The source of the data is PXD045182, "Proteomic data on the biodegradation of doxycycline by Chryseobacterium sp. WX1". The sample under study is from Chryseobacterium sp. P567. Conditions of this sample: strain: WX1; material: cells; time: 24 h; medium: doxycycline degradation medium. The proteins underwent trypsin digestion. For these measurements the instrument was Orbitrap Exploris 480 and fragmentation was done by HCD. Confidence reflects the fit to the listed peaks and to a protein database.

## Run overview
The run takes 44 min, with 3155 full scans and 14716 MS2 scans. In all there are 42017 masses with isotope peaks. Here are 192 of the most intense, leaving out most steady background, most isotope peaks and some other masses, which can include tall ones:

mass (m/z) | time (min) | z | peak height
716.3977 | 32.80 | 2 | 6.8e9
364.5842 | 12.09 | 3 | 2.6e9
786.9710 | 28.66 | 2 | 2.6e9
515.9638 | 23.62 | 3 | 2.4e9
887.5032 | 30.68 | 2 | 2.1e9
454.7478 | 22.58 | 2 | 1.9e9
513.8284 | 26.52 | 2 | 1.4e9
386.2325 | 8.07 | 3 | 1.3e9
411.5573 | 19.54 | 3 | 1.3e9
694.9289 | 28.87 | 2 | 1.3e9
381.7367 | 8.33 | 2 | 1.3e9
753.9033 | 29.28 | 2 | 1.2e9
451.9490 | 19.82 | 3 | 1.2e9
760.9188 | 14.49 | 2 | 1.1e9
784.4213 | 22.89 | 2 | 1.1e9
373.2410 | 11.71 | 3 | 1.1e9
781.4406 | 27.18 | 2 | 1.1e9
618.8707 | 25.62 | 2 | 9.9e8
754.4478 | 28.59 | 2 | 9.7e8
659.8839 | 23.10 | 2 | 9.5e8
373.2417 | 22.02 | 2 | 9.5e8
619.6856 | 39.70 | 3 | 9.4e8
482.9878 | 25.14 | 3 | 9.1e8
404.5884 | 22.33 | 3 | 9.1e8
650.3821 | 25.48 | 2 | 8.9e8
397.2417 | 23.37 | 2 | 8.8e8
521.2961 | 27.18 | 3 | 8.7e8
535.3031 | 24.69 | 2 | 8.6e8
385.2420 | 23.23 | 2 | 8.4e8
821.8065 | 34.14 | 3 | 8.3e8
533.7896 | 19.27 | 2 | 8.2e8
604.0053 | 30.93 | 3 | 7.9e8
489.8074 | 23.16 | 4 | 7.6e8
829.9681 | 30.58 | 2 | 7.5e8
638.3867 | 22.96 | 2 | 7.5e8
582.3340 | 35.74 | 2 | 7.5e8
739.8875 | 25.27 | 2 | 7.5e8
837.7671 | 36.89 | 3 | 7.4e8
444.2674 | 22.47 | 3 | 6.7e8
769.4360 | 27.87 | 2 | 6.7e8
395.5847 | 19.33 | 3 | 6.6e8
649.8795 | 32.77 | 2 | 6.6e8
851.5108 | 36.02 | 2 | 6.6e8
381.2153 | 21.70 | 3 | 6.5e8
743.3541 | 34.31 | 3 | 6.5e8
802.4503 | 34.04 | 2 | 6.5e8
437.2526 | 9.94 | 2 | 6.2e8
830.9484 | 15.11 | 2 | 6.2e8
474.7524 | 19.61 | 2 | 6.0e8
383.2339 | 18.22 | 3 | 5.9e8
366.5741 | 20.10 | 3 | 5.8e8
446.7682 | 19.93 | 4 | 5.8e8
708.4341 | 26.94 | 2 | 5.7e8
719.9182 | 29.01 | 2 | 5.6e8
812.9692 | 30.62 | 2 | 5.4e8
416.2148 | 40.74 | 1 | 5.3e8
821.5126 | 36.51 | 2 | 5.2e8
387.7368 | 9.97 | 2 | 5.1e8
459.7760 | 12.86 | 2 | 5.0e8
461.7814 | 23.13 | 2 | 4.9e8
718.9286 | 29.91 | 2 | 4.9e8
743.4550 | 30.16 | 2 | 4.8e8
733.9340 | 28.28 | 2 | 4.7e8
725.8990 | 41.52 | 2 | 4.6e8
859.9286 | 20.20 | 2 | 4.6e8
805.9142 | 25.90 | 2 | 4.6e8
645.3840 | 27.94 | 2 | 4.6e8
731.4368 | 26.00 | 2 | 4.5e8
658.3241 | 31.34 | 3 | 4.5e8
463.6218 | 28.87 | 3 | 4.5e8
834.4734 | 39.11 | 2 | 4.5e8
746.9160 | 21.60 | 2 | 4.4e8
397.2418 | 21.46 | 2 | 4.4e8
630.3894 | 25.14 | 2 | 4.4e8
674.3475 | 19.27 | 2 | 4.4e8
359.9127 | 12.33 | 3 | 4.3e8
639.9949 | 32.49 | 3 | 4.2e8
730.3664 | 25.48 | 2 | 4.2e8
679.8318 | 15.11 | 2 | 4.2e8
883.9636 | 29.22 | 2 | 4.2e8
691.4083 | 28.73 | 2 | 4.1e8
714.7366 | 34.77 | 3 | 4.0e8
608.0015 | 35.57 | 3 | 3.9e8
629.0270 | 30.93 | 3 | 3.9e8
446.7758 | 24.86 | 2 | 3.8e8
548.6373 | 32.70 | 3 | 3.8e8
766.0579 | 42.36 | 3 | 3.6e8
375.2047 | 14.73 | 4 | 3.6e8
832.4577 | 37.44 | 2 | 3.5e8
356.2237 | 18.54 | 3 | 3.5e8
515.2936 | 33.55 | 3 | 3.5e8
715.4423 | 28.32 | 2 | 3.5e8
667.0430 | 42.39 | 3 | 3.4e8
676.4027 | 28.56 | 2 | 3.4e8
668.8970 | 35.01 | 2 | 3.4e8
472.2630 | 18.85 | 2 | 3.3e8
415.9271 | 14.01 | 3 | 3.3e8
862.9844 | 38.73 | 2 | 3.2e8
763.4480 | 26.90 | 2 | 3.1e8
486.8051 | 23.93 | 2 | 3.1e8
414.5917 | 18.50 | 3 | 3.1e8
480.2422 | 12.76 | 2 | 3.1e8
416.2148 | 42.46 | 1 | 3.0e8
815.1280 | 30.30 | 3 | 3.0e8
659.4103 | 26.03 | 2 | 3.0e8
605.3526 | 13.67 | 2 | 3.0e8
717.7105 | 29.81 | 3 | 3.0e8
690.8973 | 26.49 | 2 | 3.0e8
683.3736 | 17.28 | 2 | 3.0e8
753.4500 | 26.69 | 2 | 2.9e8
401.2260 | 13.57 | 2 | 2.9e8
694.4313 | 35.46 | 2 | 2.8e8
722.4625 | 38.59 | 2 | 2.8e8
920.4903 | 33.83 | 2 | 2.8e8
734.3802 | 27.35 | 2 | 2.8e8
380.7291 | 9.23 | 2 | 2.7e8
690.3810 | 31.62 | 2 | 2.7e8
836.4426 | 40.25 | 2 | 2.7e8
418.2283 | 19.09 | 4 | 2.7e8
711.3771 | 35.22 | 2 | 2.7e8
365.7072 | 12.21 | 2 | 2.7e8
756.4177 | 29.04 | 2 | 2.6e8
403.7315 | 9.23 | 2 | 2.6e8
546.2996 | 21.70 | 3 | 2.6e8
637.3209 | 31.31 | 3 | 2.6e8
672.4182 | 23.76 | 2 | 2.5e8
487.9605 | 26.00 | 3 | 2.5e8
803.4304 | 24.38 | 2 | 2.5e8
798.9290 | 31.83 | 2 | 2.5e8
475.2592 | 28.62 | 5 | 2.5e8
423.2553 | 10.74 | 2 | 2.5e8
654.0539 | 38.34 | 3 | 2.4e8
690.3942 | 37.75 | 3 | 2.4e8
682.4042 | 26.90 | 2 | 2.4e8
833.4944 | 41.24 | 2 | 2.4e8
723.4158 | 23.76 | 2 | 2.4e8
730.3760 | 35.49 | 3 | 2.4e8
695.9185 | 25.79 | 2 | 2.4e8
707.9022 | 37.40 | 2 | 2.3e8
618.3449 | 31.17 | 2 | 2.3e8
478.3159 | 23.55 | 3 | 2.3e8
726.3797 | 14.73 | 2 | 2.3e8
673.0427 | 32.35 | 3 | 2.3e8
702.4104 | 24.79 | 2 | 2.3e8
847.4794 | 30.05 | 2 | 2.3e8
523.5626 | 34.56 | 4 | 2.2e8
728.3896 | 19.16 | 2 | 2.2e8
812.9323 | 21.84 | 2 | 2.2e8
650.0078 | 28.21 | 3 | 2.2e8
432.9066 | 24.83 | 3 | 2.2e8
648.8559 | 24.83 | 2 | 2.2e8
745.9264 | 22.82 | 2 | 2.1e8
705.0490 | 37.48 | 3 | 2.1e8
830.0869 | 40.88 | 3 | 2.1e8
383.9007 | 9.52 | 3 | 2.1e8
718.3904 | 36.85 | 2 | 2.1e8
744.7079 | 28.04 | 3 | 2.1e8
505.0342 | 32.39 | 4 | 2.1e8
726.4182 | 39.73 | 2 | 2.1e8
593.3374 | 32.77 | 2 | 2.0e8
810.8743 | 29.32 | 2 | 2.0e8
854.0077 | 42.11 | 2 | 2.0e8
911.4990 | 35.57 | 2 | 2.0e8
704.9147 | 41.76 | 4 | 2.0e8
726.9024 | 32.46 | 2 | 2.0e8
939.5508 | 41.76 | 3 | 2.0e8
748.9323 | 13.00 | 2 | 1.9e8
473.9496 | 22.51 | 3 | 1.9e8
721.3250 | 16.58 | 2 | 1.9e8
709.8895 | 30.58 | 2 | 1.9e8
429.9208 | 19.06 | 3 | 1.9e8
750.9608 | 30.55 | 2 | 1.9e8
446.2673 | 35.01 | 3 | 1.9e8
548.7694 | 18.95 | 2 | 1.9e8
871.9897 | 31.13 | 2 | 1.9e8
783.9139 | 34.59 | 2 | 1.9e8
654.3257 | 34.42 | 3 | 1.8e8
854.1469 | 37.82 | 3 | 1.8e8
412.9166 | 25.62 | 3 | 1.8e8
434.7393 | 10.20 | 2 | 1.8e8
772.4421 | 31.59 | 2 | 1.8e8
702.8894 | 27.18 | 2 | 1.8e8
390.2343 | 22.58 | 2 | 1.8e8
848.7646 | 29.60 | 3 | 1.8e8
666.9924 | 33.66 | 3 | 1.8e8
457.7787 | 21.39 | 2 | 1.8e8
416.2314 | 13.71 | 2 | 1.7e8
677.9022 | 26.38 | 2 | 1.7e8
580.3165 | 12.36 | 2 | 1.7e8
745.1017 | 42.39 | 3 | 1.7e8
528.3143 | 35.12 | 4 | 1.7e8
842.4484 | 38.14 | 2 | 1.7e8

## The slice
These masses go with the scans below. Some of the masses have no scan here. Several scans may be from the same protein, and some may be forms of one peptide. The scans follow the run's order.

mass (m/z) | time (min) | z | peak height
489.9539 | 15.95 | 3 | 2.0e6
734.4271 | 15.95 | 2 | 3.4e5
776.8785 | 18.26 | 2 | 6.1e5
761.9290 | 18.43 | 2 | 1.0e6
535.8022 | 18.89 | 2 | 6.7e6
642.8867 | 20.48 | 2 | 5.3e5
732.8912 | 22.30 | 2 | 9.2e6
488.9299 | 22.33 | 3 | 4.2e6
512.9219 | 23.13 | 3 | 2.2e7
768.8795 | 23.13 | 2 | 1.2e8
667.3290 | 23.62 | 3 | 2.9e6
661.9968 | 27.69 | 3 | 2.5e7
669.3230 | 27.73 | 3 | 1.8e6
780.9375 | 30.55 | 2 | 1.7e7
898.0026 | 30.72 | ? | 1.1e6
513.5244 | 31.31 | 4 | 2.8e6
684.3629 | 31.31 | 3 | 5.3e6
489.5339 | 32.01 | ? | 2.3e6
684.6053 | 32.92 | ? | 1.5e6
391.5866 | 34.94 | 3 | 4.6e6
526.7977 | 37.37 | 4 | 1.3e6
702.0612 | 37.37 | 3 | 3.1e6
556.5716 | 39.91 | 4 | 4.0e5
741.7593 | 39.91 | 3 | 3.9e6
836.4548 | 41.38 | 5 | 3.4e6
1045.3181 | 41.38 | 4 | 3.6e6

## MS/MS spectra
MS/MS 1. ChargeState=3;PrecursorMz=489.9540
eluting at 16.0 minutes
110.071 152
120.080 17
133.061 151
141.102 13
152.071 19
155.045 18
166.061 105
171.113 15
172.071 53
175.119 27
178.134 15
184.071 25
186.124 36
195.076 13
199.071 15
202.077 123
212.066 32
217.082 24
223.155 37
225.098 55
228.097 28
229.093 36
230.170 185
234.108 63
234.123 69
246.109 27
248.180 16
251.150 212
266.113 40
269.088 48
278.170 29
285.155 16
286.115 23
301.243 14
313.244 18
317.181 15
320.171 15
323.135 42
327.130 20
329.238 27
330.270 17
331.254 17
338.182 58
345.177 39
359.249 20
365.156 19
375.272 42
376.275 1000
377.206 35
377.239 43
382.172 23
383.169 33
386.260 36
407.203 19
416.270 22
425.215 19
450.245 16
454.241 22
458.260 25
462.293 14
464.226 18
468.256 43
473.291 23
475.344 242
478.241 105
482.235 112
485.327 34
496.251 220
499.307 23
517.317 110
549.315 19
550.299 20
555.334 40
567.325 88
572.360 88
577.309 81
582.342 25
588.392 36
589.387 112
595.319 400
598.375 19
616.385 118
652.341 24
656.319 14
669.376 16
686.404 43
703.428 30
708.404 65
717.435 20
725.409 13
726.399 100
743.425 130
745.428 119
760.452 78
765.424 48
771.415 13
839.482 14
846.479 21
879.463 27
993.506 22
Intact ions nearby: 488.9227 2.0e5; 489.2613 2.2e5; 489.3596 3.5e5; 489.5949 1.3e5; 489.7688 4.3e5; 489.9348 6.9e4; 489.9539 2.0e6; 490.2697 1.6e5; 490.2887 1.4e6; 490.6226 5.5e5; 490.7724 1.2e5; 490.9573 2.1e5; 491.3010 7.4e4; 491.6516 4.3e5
Candidate: IHSSAVIGNNVK(+229.16), probability 99%
From: UDP-3-O-(3-hydroxymyristoyl)glucosamine N-acyltransferase (EU348_04935, A0A411DJK5, Chryseobacterium indologenes)
Identified fragments: 376.28 = y1 | 595.32 = b6 | 475.34 = y2 | 496.25 = b5 | 251.15 = b2 | 230.17 = intact tag | 110.07 = immonium H | 743.43 = y5-NH3 | 589.39 = y3 | 478.24 = b5-H2O | 572.36 = y3-NH3 | 567.33 = a6 | 577.31 = b6-H2O | 760.45 = y5 | 708.40 = b7 | 338.18 = b3 | 225.10 = int. HS | 172.07 = int. GN | 765.42 = b8 | 468.26 = a5 | 686.40 = y4-NH3 | 345.18 = int. SSAV | 223.16 = a2 | 229.09 = int. NN | 383.17 = int. HSSA | 703.43 = y4 | 228.10 = int. SSA-H2O | 246.11 = int. SSA | 879.46 = b9 | 286.12 = int. GNN | 993.51 = b10 | 359.25 = y1-NH3 | 425.22 = b4 | 407.20 = b4-H2O | 669.38 = y11-NH3++ | 285.16 = int. IGN | 320.17 = b3-H2O | 171.11 = int. AV

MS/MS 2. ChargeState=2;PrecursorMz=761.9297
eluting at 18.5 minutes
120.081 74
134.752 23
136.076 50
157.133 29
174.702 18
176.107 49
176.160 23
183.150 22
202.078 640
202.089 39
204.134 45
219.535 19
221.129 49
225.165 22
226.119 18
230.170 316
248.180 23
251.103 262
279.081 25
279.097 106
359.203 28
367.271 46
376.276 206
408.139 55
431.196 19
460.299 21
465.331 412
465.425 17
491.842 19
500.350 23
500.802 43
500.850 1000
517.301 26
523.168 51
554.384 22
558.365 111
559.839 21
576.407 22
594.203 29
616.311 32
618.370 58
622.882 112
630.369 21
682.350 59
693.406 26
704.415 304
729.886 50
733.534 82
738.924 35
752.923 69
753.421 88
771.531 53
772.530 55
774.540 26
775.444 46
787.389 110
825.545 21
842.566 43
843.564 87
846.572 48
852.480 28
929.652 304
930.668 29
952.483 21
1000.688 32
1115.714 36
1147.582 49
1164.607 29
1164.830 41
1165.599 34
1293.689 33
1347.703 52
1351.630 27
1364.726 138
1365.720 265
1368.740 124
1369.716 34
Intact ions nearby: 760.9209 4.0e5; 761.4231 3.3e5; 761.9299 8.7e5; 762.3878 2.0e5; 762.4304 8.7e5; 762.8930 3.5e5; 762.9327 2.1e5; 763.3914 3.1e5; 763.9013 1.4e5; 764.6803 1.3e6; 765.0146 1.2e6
Candidate: DYEDAPVK(+229.16)K(+229.16), probability 99%
From: OmpA family protein (EU348_05920, A0A411DK54, Chryseobacterium indologenes)
Identified fragments: 500.85 = y5++ | 465.33 = y4++ | 230.17 = intact tag | 704.42 = y8++ | 929.65 = y4 | 251.10 = a2 | 376.28 = y1 | 622.88 = y7++ | 558.37 = y6++ | 279.10 = b2 | 753.42 = precursor-NH3++ | 733.53 = y2 | 752.92 = precursor-H2O++ | 408.14 = b3 | 523.17 = b4 | 136.08 = immonium Y | 1147.58 = b8 | 1115.71 = y6 | 1000.69 = y5 | 594.20 = b5 | 554.38 = int. PVK(+229.16)

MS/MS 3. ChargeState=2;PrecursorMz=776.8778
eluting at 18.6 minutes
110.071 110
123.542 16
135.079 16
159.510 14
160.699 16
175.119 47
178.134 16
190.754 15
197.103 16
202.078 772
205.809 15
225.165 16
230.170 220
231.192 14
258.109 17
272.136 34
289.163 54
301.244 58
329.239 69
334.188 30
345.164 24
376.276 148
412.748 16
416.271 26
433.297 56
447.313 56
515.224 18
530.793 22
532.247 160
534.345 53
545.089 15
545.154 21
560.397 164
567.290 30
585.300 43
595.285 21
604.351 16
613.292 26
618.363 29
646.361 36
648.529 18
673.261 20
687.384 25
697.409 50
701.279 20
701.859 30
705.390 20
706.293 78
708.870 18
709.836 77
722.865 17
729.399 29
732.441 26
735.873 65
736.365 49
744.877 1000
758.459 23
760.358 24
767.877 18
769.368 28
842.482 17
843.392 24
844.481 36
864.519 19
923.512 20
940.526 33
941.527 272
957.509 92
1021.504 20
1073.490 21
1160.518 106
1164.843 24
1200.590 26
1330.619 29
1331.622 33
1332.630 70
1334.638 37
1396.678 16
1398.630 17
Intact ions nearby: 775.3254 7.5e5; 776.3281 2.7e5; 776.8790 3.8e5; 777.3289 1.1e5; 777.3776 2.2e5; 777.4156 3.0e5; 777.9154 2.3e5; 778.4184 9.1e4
Candidate: (+229.16)-VSTEM(+15.99)LDNENR, probability 90%
From: YceI family protein (EU348_16195, A0A411DQM5, Chryseobacterium indologenes)
Identified fragments: 744.88 = precursor-CH4SO++ | 230.17 = intact tag | 532.25 = y4 | 1160.52 = y10-CH4SO | 957.51 = b7-CH4SO | 329.24 = b1 | 301.24 = a1 | 289.16 = y2 | 175.12 = y1 | 646.36 = b4 | 272.14 = y2-NH3 | 729.40 = b5-CH4SO | 618.36 = a4 | 1200.59 = b9-CH4SO | 416.27 = b2 | 843.39 = y7-CH4SO | 760.36 = y6 | 1073.49 = y9-CH4SO | 1021.50 = b7 | 767.88 = precursor-H2O++ | 515.22 = y4-NH3 | 842.48 = b6-CH4SO

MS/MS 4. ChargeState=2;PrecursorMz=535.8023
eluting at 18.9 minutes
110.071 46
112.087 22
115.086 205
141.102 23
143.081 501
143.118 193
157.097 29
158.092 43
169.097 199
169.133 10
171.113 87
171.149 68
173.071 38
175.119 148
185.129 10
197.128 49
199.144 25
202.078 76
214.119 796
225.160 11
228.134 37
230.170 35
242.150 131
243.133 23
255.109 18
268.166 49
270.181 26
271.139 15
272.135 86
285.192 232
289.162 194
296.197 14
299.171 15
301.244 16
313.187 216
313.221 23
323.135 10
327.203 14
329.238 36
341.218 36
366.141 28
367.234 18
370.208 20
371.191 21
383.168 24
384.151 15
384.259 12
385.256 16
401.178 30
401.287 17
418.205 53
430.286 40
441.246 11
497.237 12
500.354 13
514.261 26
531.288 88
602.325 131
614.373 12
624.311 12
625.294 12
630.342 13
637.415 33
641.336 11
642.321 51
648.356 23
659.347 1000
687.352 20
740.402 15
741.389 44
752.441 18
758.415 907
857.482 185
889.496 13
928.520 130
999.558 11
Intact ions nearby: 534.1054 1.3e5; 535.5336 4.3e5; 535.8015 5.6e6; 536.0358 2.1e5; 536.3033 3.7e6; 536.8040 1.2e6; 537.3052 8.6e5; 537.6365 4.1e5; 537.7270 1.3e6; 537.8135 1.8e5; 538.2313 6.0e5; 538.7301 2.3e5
Candidate: AAAVVGALENR, probability 99%
From: OmpA family protein (EU348_05920, A0A411DK54, Chryseobacterium indologenes)
Identified fragments: 659.35 = y6 | 758.42 = y7 | 214.12 = b3 | 143.08 = b2 | 285.19 = a4 | 313.19 = b4 | 115.09 = a2 | 289.16 = y2 | 143.12 = int. AV-CO | 857.48 = y8 | 175.12 = y1 | 242.15 = int. AAV | 602.33 = y5 | 928.52 = y9 | 531.29 = y4 | 171.11 = int. AV | 272.14 = y2-NH3 | 171.15 = int. VV-CO | 418.21 = y3 | 642.32 = y6-NH3 | 741.39 = y7-NH3 | 158.09 = y1-NH3 | 228.13 = int. VGA | 341.22 = int. AAVV | 401.18 = y3-NH3 | 157.10 = int. VG | 270.18 = int. AVV | 514.26 = y4-NH3 | 199.14 = int. VV | 243.13 = int. LE | 112.09 = immonium R-NH3 | 371.19 = int. GALE | 740.40 = y7-H2O | 327.20 = int. AVVG | 999.56 = y10 | 641.34 = y6-H2O | 185.13 = int. AL

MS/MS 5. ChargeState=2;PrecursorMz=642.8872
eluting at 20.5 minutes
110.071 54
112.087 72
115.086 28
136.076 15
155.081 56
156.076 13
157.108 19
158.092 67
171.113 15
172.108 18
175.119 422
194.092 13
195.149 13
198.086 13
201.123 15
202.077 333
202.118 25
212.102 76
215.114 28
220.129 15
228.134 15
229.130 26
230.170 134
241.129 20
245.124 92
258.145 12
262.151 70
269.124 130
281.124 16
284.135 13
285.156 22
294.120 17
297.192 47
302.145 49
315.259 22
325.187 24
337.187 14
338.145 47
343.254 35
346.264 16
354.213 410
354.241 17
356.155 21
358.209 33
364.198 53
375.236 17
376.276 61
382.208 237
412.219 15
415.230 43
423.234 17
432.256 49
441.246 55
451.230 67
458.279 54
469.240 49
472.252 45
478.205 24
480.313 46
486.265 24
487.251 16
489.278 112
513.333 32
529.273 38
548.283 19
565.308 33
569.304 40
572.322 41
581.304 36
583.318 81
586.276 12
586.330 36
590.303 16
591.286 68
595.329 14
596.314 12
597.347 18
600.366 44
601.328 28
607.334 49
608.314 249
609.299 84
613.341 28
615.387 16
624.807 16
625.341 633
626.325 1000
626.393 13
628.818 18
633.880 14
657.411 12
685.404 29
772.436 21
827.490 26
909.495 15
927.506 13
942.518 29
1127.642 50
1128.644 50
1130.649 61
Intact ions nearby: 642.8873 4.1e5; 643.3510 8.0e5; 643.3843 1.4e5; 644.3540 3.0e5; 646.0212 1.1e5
Candidate: (+229.16)-LDNISHK(+229.16), probability 50%
From: 3-deoxy-8-phosphooctulonate synthase (EU348_11265, A0A411DMZ0, Chryseobacterium indologenes), if the peptide is right
Identified fragments: 230.17 = intact tag | 376.28 = y1 | 458.28 = b2 | 110.07 = immonium H | 600.37 = y3 | 572.32 = b3 | 343.25 = b1 | 513.33 = y2 | 942.52 = y6 | 685.40 = b4 | 827.49 = y5 | 315.26 = a1 | 772.44 = b5 | 909.50 = b6 | 633.88 = precursor-H2O++ | 657.41 = a4

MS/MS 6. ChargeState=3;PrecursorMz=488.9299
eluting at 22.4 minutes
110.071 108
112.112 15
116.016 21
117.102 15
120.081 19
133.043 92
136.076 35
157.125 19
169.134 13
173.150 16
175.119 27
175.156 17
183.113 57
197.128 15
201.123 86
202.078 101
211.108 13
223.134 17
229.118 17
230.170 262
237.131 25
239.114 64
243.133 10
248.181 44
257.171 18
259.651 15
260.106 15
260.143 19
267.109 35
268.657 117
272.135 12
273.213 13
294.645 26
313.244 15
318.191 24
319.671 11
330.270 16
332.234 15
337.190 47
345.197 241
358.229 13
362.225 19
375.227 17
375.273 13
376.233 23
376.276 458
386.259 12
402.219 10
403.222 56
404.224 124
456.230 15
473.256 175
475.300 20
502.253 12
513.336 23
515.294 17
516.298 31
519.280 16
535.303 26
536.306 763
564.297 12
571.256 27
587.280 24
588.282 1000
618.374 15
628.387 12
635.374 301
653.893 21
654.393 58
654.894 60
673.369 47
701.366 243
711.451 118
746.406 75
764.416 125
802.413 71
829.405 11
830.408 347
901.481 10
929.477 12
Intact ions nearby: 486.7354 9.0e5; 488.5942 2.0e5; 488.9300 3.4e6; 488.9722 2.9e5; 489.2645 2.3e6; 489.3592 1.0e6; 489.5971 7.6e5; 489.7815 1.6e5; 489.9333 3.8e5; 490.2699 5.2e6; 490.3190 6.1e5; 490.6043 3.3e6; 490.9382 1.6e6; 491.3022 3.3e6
Candidate: (+229.16)-DQDIEVC(+57.02)K(+229.16), probability 99%
From: OmpA family protein (EU348_05920, A0A411DK54, Chryseobacterium indologenes) (or a close relative)
Identified fragments: 588.28 = b3 | 536.31 = y2 | 376.28 = y1 | 830.41 = b5 | 635.37 = y3 | 230.17 = intact tag | 701.37 = b4 | 345.20 = b1 | 473.26 = b2 | 764.42 = y4 | 268.66 = y2++ | 133.04 = immonium C(cam) | 201.12 = int. DI-CO | 746.41 = y4-H2O | 802.41 = a5 | 673.37 = a4 | 571.26 = b3-NH3 | 318.19 = y3++ | 260.14 = y2-NH3++ | 229.12 = int. DI | 519.28 = y2-NH3 | 456.23 = b2-NH3 | 260.11 = int. VC(+57.02) | 929.48 = b6 | 243.13 = int. IE | 901.48 = a6

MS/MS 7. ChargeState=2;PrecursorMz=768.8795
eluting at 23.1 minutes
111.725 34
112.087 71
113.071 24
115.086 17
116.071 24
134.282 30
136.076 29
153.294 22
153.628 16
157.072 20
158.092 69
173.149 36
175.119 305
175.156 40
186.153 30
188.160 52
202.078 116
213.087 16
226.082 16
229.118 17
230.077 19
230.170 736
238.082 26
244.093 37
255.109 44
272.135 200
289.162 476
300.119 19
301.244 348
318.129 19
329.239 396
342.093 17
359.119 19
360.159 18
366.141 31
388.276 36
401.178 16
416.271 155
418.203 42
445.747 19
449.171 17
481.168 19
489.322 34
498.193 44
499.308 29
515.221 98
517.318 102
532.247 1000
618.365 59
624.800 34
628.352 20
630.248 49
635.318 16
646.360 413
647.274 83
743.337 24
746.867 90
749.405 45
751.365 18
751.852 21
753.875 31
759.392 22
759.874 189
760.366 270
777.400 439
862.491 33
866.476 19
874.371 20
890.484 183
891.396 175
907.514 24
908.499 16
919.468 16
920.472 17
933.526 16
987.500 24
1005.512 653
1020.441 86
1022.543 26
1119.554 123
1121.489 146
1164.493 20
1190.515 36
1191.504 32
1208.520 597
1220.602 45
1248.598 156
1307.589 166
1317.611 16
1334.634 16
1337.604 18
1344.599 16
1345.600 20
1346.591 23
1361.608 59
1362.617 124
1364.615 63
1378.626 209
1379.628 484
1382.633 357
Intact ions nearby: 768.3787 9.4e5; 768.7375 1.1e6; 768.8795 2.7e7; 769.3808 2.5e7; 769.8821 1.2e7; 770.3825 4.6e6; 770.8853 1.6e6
Compared with scan 3, the neutral mass is about 16.00 Da lighter. The peaks in common include scan 3's b1, b2, b4, y1, y2 and y4. Shifted by that mass: scan 3's b7 to 1005.51.
Candidate: (+229.16)-VSTEMLDNENR, probability 99%
From: YceI family protein (EU348_16195, A0A411DQM5, Chryseobacterium indologenes)
Identified fragments: 532.25 = y4 | 230.17 = intact tag | 1005.51 = b7 | 1208.52 = y10 | 289.16 = y2 | 777.40 = b5 | 646.36 = b4 | 329.24 = b1 | 301.24 = a1 | 175.12 = y1 | 272.14 = y2-NH3 | 759.87 = precursor-H2O++ | 890.48 = b6 | 891.40 = y7 | 1248.60 = b9 | 416.27 = b2 | 1121.49 = y9 | 1119.55 = b8 | 517.32 = b3 | 515.22 = y4-NH3 | 1020.44 = y8 | 647.27 = y5 | 112.09 = immonium R-NH3 | 158.09 = y1-NH3 | 618.37 = a4 | 630.25 = y5-NH3 | 749.41 = a5 | 1220.60 = a9 | 418.20 = y3 | 244.09 = int. NE | 388.28 = a2 | 1190.52 = y10-H2O | 489.32 = a3 | 862.49 = a6 | 1191.50 = y10-NH3 | 499.31 = b3-H2O | 987.50 = b7-H2O | 743.34 = y6-NH3 | 759.39 = b5-H2O | 628.35 = b4-H2O | 874.37 = y7-NH3 | 230.08 = int. DN | 318.13 = int. STE | 359.12 = int. DNE | 300.12 = int. STE-H2O | 360.16 = int. MLD | 229.12 = int. LD | 449.17 = int. STEM | 226.08 = int. NE-H2O | 401.18 = y3-NH3

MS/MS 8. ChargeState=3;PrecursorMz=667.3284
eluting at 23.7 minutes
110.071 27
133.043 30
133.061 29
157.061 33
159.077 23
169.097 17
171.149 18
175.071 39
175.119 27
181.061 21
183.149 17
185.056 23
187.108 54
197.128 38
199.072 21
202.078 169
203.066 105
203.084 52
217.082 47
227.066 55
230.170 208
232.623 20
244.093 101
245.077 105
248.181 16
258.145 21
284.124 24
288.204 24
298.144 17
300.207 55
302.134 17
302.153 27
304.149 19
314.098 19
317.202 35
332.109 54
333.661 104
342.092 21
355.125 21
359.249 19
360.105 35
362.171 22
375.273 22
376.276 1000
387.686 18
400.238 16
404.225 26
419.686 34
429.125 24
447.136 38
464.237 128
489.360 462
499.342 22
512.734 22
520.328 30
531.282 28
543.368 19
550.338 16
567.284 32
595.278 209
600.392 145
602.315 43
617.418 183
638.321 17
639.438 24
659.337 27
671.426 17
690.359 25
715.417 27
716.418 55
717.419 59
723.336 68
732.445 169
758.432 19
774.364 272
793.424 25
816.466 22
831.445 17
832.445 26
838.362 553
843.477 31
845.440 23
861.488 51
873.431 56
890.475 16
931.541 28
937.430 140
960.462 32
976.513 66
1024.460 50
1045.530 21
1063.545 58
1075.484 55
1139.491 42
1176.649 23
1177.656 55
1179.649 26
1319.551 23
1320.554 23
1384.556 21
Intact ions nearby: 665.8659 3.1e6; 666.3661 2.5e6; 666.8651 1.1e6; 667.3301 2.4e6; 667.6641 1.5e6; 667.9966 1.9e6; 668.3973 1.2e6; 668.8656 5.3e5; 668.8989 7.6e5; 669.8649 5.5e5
Candidate: (+229.16)-SM(+15.99)MAGDVSDEDQIK(+229.16), probability 95%
From: YceI family protein (EU348_16195, A0A411DQM5, Chryseobacterium indologenes)
Identified fragments: 376.28 = y1 | 838.36 = b6 | 489.36 = y2 | 774.36 = b6-CH4SO | 595.28 = b3 | 230.17 = intact tag | 617.42 = y3 | 732.45 = y4 | 600.39 = y3-NH3 | 937.43 = b7 | 464.24 = b2 | 203.07 = int. SD | 245.08 = int. DE | 244.09 = int. DQ | 723.34 = b5 | 976.51 = y6 | 1063.55 = y7 | 873.43 = b7-CH4SO | 227.07 = int. DE-H2O | 332.11 = int. SDE | 187.11 = int. VS | 203.08 = int. MA | 861.49 = y5 | 1024.46 = b8 | 217.08 = int. DE-CO | 602.32 = b4-CH4SO | 1139.49 = b9 | 175.07 = int. SD-CO | 447.14 = int. SDED | 360.11 = int. DED | 317.20 = b1 | 567.28 = a3 | 960.46 = b8-CH4SO | 843.48 = y5-H2O | 531.28 = b3-CH4SO | 659.34 = b5-CH4SO | 715.42 = y4-NH3 | 284.12 = int. DVS-H2O | 185.06 = int. SD-H2O | 1045.53 = y7-H2O | 342.09 = int. DED-H2O | 314.10 = int. SDE-H2O | 359.25 = y1-NH3 | 302.13 = int. DVS | 169.10 = int. VS-H2O | 400.24 = b2-CH4SO

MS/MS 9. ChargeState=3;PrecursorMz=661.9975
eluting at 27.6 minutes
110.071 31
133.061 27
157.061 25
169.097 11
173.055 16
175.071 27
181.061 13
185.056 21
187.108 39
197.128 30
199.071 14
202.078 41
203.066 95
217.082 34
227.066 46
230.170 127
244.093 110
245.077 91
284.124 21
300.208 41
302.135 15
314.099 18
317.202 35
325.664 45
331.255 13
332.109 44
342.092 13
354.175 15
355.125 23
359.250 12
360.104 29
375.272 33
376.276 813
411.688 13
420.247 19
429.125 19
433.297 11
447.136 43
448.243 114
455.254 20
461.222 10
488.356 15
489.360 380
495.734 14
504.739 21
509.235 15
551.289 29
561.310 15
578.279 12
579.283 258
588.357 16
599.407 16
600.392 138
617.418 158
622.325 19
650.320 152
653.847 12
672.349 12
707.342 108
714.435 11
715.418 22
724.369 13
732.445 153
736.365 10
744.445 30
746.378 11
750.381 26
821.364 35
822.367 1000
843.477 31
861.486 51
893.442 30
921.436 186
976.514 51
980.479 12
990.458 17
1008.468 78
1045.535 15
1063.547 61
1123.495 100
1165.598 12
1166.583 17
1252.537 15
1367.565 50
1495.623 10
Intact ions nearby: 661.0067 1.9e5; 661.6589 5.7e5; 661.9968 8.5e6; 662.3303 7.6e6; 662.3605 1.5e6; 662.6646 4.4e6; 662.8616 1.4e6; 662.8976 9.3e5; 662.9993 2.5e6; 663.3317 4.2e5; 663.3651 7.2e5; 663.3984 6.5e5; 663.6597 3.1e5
Against scan 8, this peptide measures about 15.99 Da lighter. The peaks in common include that scan's b1, y1, y2, y3, y4, y5, y6 and y7. Shifted by that mass: that scan's b2 to 448.24, b3 to 579.28, b5 to 707.34, b6 to 822.37, b7 to 921.44.
Candidate: (+229.16)-SMMAGDVSDEDQIK(+229.16), probability 99%
From: YceI family protein (EU348_16195, A0A411DQM5, Chryseobacterium indologenes)
Identified fragments: 822.37 = b6 | 376.28 = y1 | 489.36 = y2 | 579.28 = b3 | 921.44 = b7 | 617.42 = y3 | 732.45 = y4 | 650.32 = b4 | 600.39 = y3-NH3 | 230.17 = intact tag | 448.24 = b2 | 244.09 = int. DQ | 707.34 = b5 | 1123.50 = b9 | 203.07 = int. SD | 245.08 = int. DE | 1008.47 = b8 | 1063.55 = y7 | 976.51 = y6 | 861.49 = y5 | 1367.57 = b11 | 227.07 = int. DE-H2O | 332.11 = int. SDE | 447.14 = int. SDED | 187.11 = int. VS | 317.20 = b1 | 217.08 = int. DE-CO | 843.48 = y5-H2O | 893.44 = a7 | 551.29 = a3 | 360.10 = int. DED | 175.07 = int. SD-CO | 715.42 = y4-NH3 | 185.06 = int. SD-H2O | 284.12 = int. DVS-H2O | 420.25 = a2 | 622.33 = a4 | 314.10 = int. SDE-H2O | 990.46 = b8-H2O | 599.41 = y3-H2O | 173.06 = int. GD | 302.14 = int. DVS | 1252.54 = b10 | 1045.54 = y7-H2O | 342.09 = int. DED-H2O | 980.48 = a8 | 359.25 = y1-NH3 | 169.10 = int. VS-H2O | 714.44 = y4-H2O | 1495.62 = b12

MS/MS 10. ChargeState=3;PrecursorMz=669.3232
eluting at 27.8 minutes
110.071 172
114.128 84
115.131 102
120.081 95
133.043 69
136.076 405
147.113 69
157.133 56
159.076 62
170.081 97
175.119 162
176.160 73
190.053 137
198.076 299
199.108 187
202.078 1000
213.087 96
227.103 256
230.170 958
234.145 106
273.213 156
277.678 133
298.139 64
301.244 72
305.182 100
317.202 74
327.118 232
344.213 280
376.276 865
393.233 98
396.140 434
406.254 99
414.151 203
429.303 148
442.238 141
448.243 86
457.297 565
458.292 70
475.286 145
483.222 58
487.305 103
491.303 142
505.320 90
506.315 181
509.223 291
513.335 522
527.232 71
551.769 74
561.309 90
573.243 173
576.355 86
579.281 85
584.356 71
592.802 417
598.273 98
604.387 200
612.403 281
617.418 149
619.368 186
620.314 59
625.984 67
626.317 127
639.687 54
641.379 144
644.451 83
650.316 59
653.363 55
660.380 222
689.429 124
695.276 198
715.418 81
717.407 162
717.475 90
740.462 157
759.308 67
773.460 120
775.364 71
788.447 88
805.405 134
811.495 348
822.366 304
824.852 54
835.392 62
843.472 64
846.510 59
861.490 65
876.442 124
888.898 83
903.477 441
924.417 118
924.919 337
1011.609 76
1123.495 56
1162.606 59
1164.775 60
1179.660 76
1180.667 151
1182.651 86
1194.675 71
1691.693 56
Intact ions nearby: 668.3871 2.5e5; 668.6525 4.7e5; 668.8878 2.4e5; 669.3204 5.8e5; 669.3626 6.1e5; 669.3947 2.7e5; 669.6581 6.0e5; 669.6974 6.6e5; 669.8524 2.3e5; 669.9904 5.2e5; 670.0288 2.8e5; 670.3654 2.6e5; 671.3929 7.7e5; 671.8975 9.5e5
Candidate: (+229.16)-SMMAGDVSDEDQIK(+229.16) with a sodium ion in place of a proton (+21.982 Da); the site is not settled, probability 40%
From: YceI family protein (EU348_16195, A0A411DQM5, Chryseobacterium indologenes), if the peptide is right
Identified fragments: 230.17 = intact tag | 376.28 = y1 | 592.80 = y8++ | 822.37 = b6 | 617.42 = y3 | 448.24 = b2 | 579.28 = b3 | 715.42 = y4-NH3 | 317.20 = b1 | 861.49 = y5 | 843.47 = y5-H2O | 650.32 = b4

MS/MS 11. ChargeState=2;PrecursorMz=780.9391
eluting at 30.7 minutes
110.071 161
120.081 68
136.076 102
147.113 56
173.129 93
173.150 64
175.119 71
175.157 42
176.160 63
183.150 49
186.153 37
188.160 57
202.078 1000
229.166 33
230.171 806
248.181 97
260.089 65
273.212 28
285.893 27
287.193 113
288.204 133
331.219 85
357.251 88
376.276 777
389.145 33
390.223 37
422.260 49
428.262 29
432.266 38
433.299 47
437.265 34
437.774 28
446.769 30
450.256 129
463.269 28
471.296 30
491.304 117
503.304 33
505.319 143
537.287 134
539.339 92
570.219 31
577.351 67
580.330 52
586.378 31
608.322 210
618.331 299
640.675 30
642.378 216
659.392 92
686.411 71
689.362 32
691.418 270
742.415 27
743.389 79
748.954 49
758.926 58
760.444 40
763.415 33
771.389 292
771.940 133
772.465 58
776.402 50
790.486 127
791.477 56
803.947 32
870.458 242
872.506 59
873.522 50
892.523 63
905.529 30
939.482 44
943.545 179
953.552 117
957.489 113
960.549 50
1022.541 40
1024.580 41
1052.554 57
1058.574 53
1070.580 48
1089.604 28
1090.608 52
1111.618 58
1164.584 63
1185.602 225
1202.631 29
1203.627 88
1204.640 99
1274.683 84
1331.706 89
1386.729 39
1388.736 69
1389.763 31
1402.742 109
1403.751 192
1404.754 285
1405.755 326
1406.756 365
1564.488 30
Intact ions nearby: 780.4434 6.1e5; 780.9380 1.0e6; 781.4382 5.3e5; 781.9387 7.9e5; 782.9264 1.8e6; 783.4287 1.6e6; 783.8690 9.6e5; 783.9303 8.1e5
Candidate: (+229.16)-GYSAYVSIDK(+229.16), probability 99%
From: OmpA family protein (EU348_05920, A0A411DK54, Chryseobacterium indologenes)
Identified fragments: 230.17 = intact tag | 376.28 = y1 | 771.39 = b5 | 691.42 = y4 | 870.46 = b6 | 1185.60 = b9 | 608.32 = b4 | 537.29 = b3 | 771.94 = precursor-H2O++ | 450.26 = b2 | 790.49 = y5 | 491.30 = y2 | 953.55 = y6 | 957.49 = b7 | 287.19 = b1 | 136.08 = immonium Y | 1274.68 = y9 | 743.39 = a5 | 1111.62 = y8 | 1052.55 = b8-H2O | 580.33 = a4 | 422.26 = a2 | 1070.58 = b8 | 939.48 = b7-H2O | 1024.58 = y7 | 586.38 = y3-H2O

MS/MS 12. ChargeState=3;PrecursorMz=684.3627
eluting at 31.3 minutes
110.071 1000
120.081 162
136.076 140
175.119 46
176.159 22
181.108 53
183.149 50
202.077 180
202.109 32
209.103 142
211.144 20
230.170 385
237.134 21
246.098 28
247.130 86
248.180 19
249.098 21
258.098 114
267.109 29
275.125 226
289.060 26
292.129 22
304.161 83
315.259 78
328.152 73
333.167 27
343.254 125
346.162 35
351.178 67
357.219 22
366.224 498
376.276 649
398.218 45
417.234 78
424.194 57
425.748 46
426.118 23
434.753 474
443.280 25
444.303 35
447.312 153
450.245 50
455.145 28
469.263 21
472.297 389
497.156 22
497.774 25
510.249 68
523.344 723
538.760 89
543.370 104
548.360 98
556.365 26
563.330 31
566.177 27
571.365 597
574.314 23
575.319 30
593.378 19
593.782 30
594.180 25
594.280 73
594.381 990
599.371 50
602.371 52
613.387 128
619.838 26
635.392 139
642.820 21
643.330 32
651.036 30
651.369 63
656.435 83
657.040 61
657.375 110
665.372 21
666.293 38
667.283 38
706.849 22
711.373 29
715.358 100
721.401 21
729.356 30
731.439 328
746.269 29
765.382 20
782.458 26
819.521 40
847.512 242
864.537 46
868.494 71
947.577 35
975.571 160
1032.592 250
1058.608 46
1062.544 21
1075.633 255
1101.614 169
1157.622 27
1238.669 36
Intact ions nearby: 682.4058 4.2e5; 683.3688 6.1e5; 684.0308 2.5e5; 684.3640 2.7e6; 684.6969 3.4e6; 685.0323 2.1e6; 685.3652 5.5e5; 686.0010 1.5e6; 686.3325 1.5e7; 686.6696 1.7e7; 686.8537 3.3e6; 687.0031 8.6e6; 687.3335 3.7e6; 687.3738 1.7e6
Candidate: (+229.16)-IEVIYQGC(+47.98)HHAFK(+229.16), probability 90%
From: Glycosyltransferase family 1 protein (EU348_22300, A0A411DTU4, Chryseobacterium indologenes)
Identified fragments: 110.07 = immonium H | 594.38 = y3 | 523.34 = y2 | 376.28 = y1 | 571.37 = b3 | 366.22 = y4++ | 434.75 = y5++ | 472.30 = b2 | 230.17 = intact tag | 731.44 = y4 | 1032.59 = b7 | 847.51 = b5 | 275.13 = int. HH | 120.08 = immonium F | 975.57 = b6 | 209.10 = int. HA | 136.08 = immonium Y | 343.25 = b1 | 543.37 = a3 | 538.76 = y7++ | 247.13 = int. HH-CO | 315.26 = a1 | 594.28 = y8-NH3++ | 868.49 = y5 | 510.25 = y6++ | 181.11 = int. HA-CO | 819.52 = a5 | 444.30 = a2 | 947.58 = a6 | 346.16 = int. HHA | 729.36 = b10++ | 289.06 = int. C(+47.98)H | 426.12 = int. C(+47.98)HH | 497.16 = int. C(+47.98)HHA | 292.13 = int. YQ

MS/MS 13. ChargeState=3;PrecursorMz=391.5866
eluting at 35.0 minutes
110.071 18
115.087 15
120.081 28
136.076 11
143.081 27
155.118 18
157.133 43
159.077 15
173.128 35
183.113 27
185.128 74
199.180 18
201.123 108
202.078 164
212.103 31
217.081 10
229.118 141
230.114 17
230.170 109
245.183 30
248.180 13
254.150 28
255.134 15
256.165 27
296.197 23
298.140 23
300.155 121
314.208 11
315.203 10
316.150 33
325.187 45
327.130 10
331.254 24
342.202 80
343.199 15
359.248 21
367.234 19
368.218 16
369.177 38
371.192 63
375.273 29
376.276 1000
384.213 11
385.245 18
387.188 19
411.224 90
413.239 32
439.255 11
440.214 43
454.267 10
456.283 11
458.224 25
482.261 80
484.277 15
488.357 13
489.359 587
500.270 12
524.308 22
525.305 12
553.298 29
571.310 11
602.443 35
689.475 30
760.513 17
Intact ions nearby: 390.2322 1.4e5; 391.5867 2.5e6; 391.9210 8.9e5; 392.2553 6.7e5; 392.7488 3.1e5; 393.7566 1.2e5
Candidate: LDLAASIIK(+229.16), probability 99%
From: OmpA family protein (EU348_05920, A0A411DK54, Chryseobacterium indologenes)
Identified fragments: 376.28 = y1 | 489.36 = y2 | 229.12 = b2 | 300.16 = int. DLA | 230.17 = intact tag | 201.12 = a2 | 342.20 = b3 | 185.13 = int. LA | 371.19 = int. DLAA | 157.13 = int. LA-CO | 602.44 = y3 | 413.24 = b4 | 212.10 = int. AAS-H2O | 245.18 = y2++ | 689.48 = y4 | 553.30 = b6-H2O | 143.08 = int. AA | 256.17 = int. LAA | 359.25 = y1-NH3 | 385.25 = a4 | 760.51 = y5 | 230.11 = int. AAS | 159.08 = int. AS | 484.28 = b5 | 115.09 = int. AA-CO | 343.20 = int. LAAS | 456.28 = a5 | 571.31 = b6 | 314.21 = a3

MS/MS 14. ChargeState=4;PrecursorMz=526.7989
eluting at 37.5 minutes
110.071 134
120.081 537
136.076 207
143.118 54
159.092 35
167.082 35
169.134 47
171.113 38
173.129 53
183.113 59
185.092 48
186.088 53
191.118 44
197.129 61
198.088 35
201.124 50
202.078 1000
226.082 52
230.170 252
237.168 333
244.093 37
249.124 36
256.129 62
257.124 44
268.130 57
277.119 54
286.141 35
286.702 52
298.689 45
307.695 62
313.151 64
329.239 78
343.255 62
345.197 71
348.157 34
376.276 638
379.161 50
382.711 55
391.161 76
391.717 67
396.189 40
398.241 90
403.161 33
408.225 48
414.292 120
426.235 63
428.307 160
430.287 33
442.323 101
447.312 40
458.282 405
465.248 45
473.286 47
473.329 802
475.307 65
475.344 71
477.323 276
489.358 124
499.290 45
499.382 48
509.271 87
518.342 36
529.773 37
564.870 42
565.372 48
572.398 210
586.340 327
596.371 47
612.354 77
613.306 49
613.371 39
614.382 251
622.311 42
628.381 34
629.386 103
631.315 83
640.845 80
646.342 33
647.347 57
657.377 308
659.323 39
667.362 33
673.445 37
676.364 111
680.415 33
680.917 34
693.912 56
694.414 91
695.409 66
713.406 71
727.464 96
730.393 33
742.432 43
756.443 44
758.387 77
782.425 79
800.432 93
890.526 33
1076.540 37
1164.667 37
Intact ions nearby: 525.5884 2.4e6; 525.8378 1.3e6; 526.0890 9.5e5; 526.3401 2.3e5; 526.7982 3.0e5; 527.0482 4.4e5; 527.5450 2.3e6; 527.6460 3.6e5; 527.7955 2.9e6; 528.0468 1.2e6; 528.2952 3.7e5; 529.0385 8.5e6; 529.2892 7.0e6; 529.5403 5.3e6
Candidate: (+229.16)-DLPGTSFENAGISIPK(+229.16), probability 99%
From: NAD(P)/FAD-dependent oxidoreductase (EU348_18750, A0A411DRV3, Chryseobacterium indologenes)
Identified fragments: 473.33 = y2 | 376.28 = y1 | 120.08 = immonium F | 458.28 = b2 | 237.17 = y2++ | 230.17 = intact tag | 800.43 = b6 | 782.43 = b6-H2O | 612.35 = b4 | 391.16 = int. FEN | 713.41 = b5 | 345.20 = b1 | 256.13 = int. PGT | 1076.54 = b8 | 673.45 = y4 | 430.29 = a2

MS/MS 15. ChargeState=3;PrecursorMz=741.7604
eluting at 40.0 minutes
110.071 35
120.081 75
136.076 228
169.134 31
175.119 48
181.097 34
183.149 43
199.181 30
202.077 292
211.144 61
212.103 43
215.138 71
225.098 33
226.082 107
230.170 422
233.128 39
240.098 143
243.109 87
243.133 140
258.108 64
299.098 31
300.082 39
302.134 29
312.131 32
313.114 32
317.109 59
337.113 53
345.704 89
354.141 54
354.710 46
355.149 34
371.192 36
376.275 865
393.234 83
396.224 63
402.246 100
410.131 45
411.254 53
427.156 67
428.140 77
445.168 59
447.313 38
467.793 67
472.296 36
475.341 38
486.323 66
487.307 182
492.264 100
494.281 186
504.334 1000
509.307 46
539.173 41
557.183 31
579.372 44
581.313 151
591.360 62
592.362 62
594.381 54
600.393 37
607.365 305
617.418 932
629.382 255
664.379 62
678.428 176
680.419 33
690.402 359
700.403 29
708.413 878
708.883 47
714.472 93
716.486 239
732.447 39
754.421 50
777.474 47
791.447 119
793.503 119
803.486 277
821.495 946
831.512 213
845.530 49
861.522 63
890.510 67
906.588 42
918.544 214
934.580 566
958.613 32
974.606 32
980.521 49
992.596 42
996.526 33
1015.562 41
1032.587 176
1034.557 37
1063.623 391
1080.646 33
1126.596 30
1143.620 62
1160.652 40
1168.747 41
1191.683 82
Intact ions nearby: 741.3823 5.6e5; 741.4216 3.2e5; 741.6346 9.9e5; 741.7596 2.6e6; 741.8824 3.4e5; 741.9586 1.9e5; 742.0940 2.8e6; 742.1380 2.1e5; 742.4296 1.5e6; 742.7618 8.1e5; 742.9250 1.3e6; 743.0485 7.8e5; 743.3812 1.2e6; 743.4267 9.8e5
Candidate: (+229.16)-YTITILEQNSDVLQK(+229.16), probability 99%
From: NAD(P)/FAD-dependent oxidoreductase (EU348_18750, A0A411DRV3, Chryseobacterium indologenes)
Identified fragments: 504.33 = y2 | 821.50 = b5 | 617.42 = y3 | 708.41 = b4 | 376.28 = y1 | 934.58 = b6 | 230.17 = intact tag | 1063.62 = b7 | 690.40 = b4-H2O | 607.37 = b3 | 803.49 = b5-H2O | 716.49 = y4 | 136.08 = immonium Y | 918.54 = y6 | 831.51 = y5 | 494.28 = b2 | 487.31 = y2-NH3 | 1032.59 = y7 | 240.10 = int. EQ-H2O | 243.13 = int. LE | 793.50 = a5 | 243.11 = int. QN | 393.23 = b1 | 1191.68 = b8 | 215.14 = int. TI | 486.32 = y2-H2O | 258.11 = int. EQ | 1143.62 = y8-NH3 | 317.11 = int. NSD | 445.17 = int. QNSD | 579.37 = a3 | 906.59 = a6 | 1015.56 = y7-NH3 | 1160.65 = y8 | 600.39 = y3-NH3 | 371.19 = int. LEQ | 680.42 = a4 | 299.10 = int. NSD-H2O | 302.13 = int. SDV

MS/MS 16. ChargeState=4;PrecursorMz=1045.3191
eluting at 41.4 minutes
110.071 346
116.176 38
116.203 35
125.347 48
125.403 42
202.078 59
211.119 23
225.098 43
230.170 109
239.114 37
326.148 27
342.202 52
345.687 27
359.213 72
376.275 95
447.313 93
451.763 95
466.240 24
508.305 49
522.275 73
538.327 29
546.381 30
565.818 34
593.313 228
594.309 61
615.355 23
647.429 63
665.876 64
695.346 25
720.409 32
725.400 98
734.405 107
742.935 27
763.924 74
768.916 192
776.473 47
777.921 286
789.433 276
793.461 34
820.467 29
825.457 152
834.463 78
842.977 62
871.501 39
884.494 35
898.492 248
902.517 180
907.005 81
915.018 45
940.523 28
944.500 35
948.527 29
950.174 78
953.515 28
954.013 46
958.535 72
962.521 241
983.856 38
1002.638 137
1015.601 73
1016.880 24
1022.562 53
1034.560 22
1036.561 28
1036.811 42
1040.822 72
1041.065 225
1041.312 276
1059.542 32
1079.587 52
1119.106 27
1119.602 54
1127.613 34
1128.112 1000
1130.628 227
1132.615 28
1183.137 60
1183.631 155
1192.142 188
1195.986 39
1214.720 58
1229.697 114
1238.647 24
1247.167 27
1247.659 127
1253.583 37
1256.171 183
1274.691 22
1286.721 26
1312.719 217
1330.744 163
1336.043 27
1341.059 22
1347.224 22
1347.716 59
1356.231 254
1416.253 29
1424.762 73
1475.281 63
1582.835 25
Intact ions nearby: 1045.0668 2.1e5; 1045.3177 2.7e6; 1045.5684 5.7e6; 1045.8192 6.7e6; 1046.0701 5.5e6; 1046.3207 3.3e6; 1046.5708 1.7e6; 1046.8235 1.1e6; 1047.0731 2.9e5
Candidate: (+229.16)-EYAPVILDVTHSLQQPNQSSGVTGGRPDLIETVAK(+229.16), probability 99%
From: a variant or close relative of 3-deoxy-8-phosphooctulonate synthase (EU348_11265, A0A411DMZ0, Chryseobacterium indologenes)
Identified fragments: 1128.11 = y20++ | 110.07 = immonium H | 777.92 = b12++ | 1041.31 = precursor-NH3++++ iso1 | 789.43 = b5 | 1356.23 = y24++ | 898.49 = b14++ | 962.52 = b15++ | 593.31 = b3 | 1130.63 = b8 | 1041.07 = precursor-NH3++++ | 1312.72 = y23++ | 768.92 = b12-H2O++ | 1192.14 = y21++ | 1256.17 = y22++ | 902.52 = b6 | 1330.74 = b10 | 1183.63 = y21-NH3++ | 825.46 = b13-H2O++ | 1002.64 = y7 | 1229.70 = b9 | 230.17 = intact tag | 734.41 = b11++ | 725.40 = b11-H2O++ | 376.28 = y1 | 447.31 = y2 | 834.46 = b13++ | 950.17 = y25+++ | 1015.60 = b7 | 522.28 = b2 | 1424.76 = y25++ | 1040.82 = precursor-H2O++++ | 359.21 = b1 | 958.54 = y17++ | 647.43 = y4 | 1475.28 = y26++ | 1183.14 = y21-H2O++ | 1347.72 = y24-H2O++ iso1 | 1214.72 = y9 | 1119.60 = y20-NH3++ | 1022.56 = y18++ | 1079.59 = y19++ | 342.20 = int. ILD | 776.47 = y5 | 954.01 = b15-NH3++ | 915.02 = y16++ | 225.10 = int. HS | 871.50 = y15++ | 1195.99 = y32+++ | 983.86 = y26+++ | 239.11 = int. TH | 793.46 = y13++ | 1059.54 = b28+++ | 546.38 = y3 | 538.33 = int. PVILD | 1416.25 = y25-NH3++ | 953.52 = b15-H2O++ | 742.94 = y12++ | 326.15 = int. THS | 1247.17 = y22-H2O++ | 1119.11 = y20-H2O++ | 1238.65 = b21-H2O++ | 1016.88 = y27+++ | 466.24 = int. HSLQ | 211.12 = int. TH-CO | 1347.22 = y24-H2O++

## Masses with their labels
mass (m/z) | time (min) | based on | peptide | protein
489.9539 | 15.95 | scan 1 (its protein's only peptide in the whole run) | IHSSAVIGNNVK(+229.16) | UDP-3-O-(3-hydroxymyristoyl)glucosamine N-acyltransferase (A0A411DJK5) (rests on one peptide)
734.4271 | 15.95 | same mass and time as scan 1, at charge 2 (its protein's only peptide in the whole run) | IHSSAVIGNNVK(+229.16) | UDP-3-O-(3-hydroxymyristoyl)glucosamine N-acyltransferase (A0A411DJK5) (rests on one peptide)
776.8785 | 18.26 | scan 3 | (+229.16)-VSTEM(+15.99)LDNENR | YceI family protein (A0A411DQM5)
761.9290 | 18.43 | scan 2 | DYEDAPVK(+229.16)K(+229.16) | OmpA family protein (A0A411DK54)
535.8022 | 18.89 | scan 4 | AAAVVGALENR | OmpA family protein (A0A411DK54)
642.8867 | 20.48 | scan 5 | (+229.16)-LDNISHK(+229.16) (uncertain) | 3-deoxy-8-phosphooctulonate synthase (A0A411DMZ0), if the peptide is right
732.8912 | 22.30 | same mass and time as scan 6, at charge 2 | (+229.16)-DQDIEVC(+57.02)K(+229.16) | OmpA family protein (A0A411DK54) (or a close relative)
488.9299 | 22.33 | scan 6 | (+229.16)-DQDIEVC(+57.02)K(+229.16) | OmpA family protein (A0A411DK54) (or a close relative)
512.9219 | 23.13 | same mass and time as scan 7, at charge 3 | (+229.16)-VSTEMLDNENR | YceI family protein (A0A411DQM5)
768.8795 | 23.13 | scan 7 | (+229.16)-VSTEMLDNENR | YceI family protein (A0A411DQM5)
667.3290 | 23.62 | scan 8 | (+229.16)-SM(+15.99)MAGDVSDEDQIK(+229.16) | YceI family protein (A0A411DQM5)
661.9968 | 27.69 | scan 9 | (+229.16)-SMMAGDVSDEDQIK(+229.16) | YceI family protein (A0A411DQM5)
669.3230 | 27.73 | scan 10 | (+229.16)-SMMAGDVSDEDQIK(+229.16), carrying a sodium ion in place of a proton (+21.982 Da) at an undetermined site (only a guess) | YceI family protein (A0A411DQM5), if the peptide is right
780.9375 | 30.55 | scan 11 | (+229.16)-GYSAYVSIDK(+229.16) | OmpA family protein (A0A411DK54)
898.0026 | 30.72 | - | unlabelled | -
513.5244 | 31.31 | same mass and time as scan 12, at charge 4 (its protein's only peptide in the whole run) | (+229.16)-IEVIYQGC(+47.98)HHAFK(+229.16) | Glycosyltransferase family 1 protein (A0A411DTU4) (rests on one peptide)
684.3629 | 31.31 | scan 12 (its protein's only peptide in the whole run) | (+229.16)-IEVIYQGC(+47.98)HHAFK(+229.16) | Glycosyltransferase family 1 protein (A0A411DTU4) (rests on one peptide)
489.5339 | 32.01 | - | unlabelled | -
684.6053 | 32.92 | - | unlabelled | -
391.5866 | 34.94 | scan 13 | LDLAASIIK(+229.16) | OmpA family protein (A0A411DK54)
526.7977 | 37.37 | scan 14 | (+229.16)-DLPGTSFENAGISIPK(+229.16) | NAD(P)/FAD-dependent oxidoreductase (A0A411DRV3)
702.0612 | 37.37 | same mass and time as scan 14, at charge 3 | (+229.16)-DLPGTSFENAGISIPK(+229.16) | NAD(P)/FAD-dependent oxidoreductase (A0A411DRV3)
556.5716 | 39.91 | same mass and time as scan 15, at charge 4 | (+229.16)-YTITILEQNSDVLQK(+229.16) | NAD(P)/FAD-dependent oxidoreductase (A0A411DRV3)
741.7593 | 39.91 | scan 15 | (+229.16)-YTITILEQNSDVLQK(+229.16) | NAD(P)/FAD-dependent oxidoreductase (A0A411DRV3)
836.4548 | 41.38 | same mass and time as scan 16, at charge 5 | (+229.16)-EYAPVILDVTHSLQQPNQSSGVTGGRPDLIETVAK(+229.16) | a variant or close relative of 3-deoxy-8-phosphooctulonate synthase (A0A411DMZ0)
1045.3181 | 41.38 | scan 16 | (+229.16)-EYAPVILDVTHSLQQPNQSSGVTGGRPDLIETVAK(+229.16) | a variant or close relative of 3-deoxy-8-phosphooctulonate synthase (A0A411DMZ0)

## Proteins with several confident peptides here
- Scans 2, 4, 6, 11 and 13: 5 peptides of OmpA family protein (EU348_05920, A0A411DK54, Chryseobacterium indologenes). These scans cover residues 84-93, 288-295, 390-398, 427-437 and 488-496 of its 508 residues. 1 of the peptides could also come from a close relative.
- Scans 3, 7, 8 and 9: 2 peptides of YceI family protein (EU348_16195, A0A411DQM5, Chryseobacterium indologenes). These scans cover residues 78-91 and 192-202 of its 208 residues. Scan 10 may belong here too.
- Scans 14 and 15: 2 peptides of NAD(P)/FAD-dependent oxidoreductase (EU348_18750, A0A411DRV3, Chryseobacterium indologenes). These scans cover residues 25-39 and 197-212 of its 400 residues.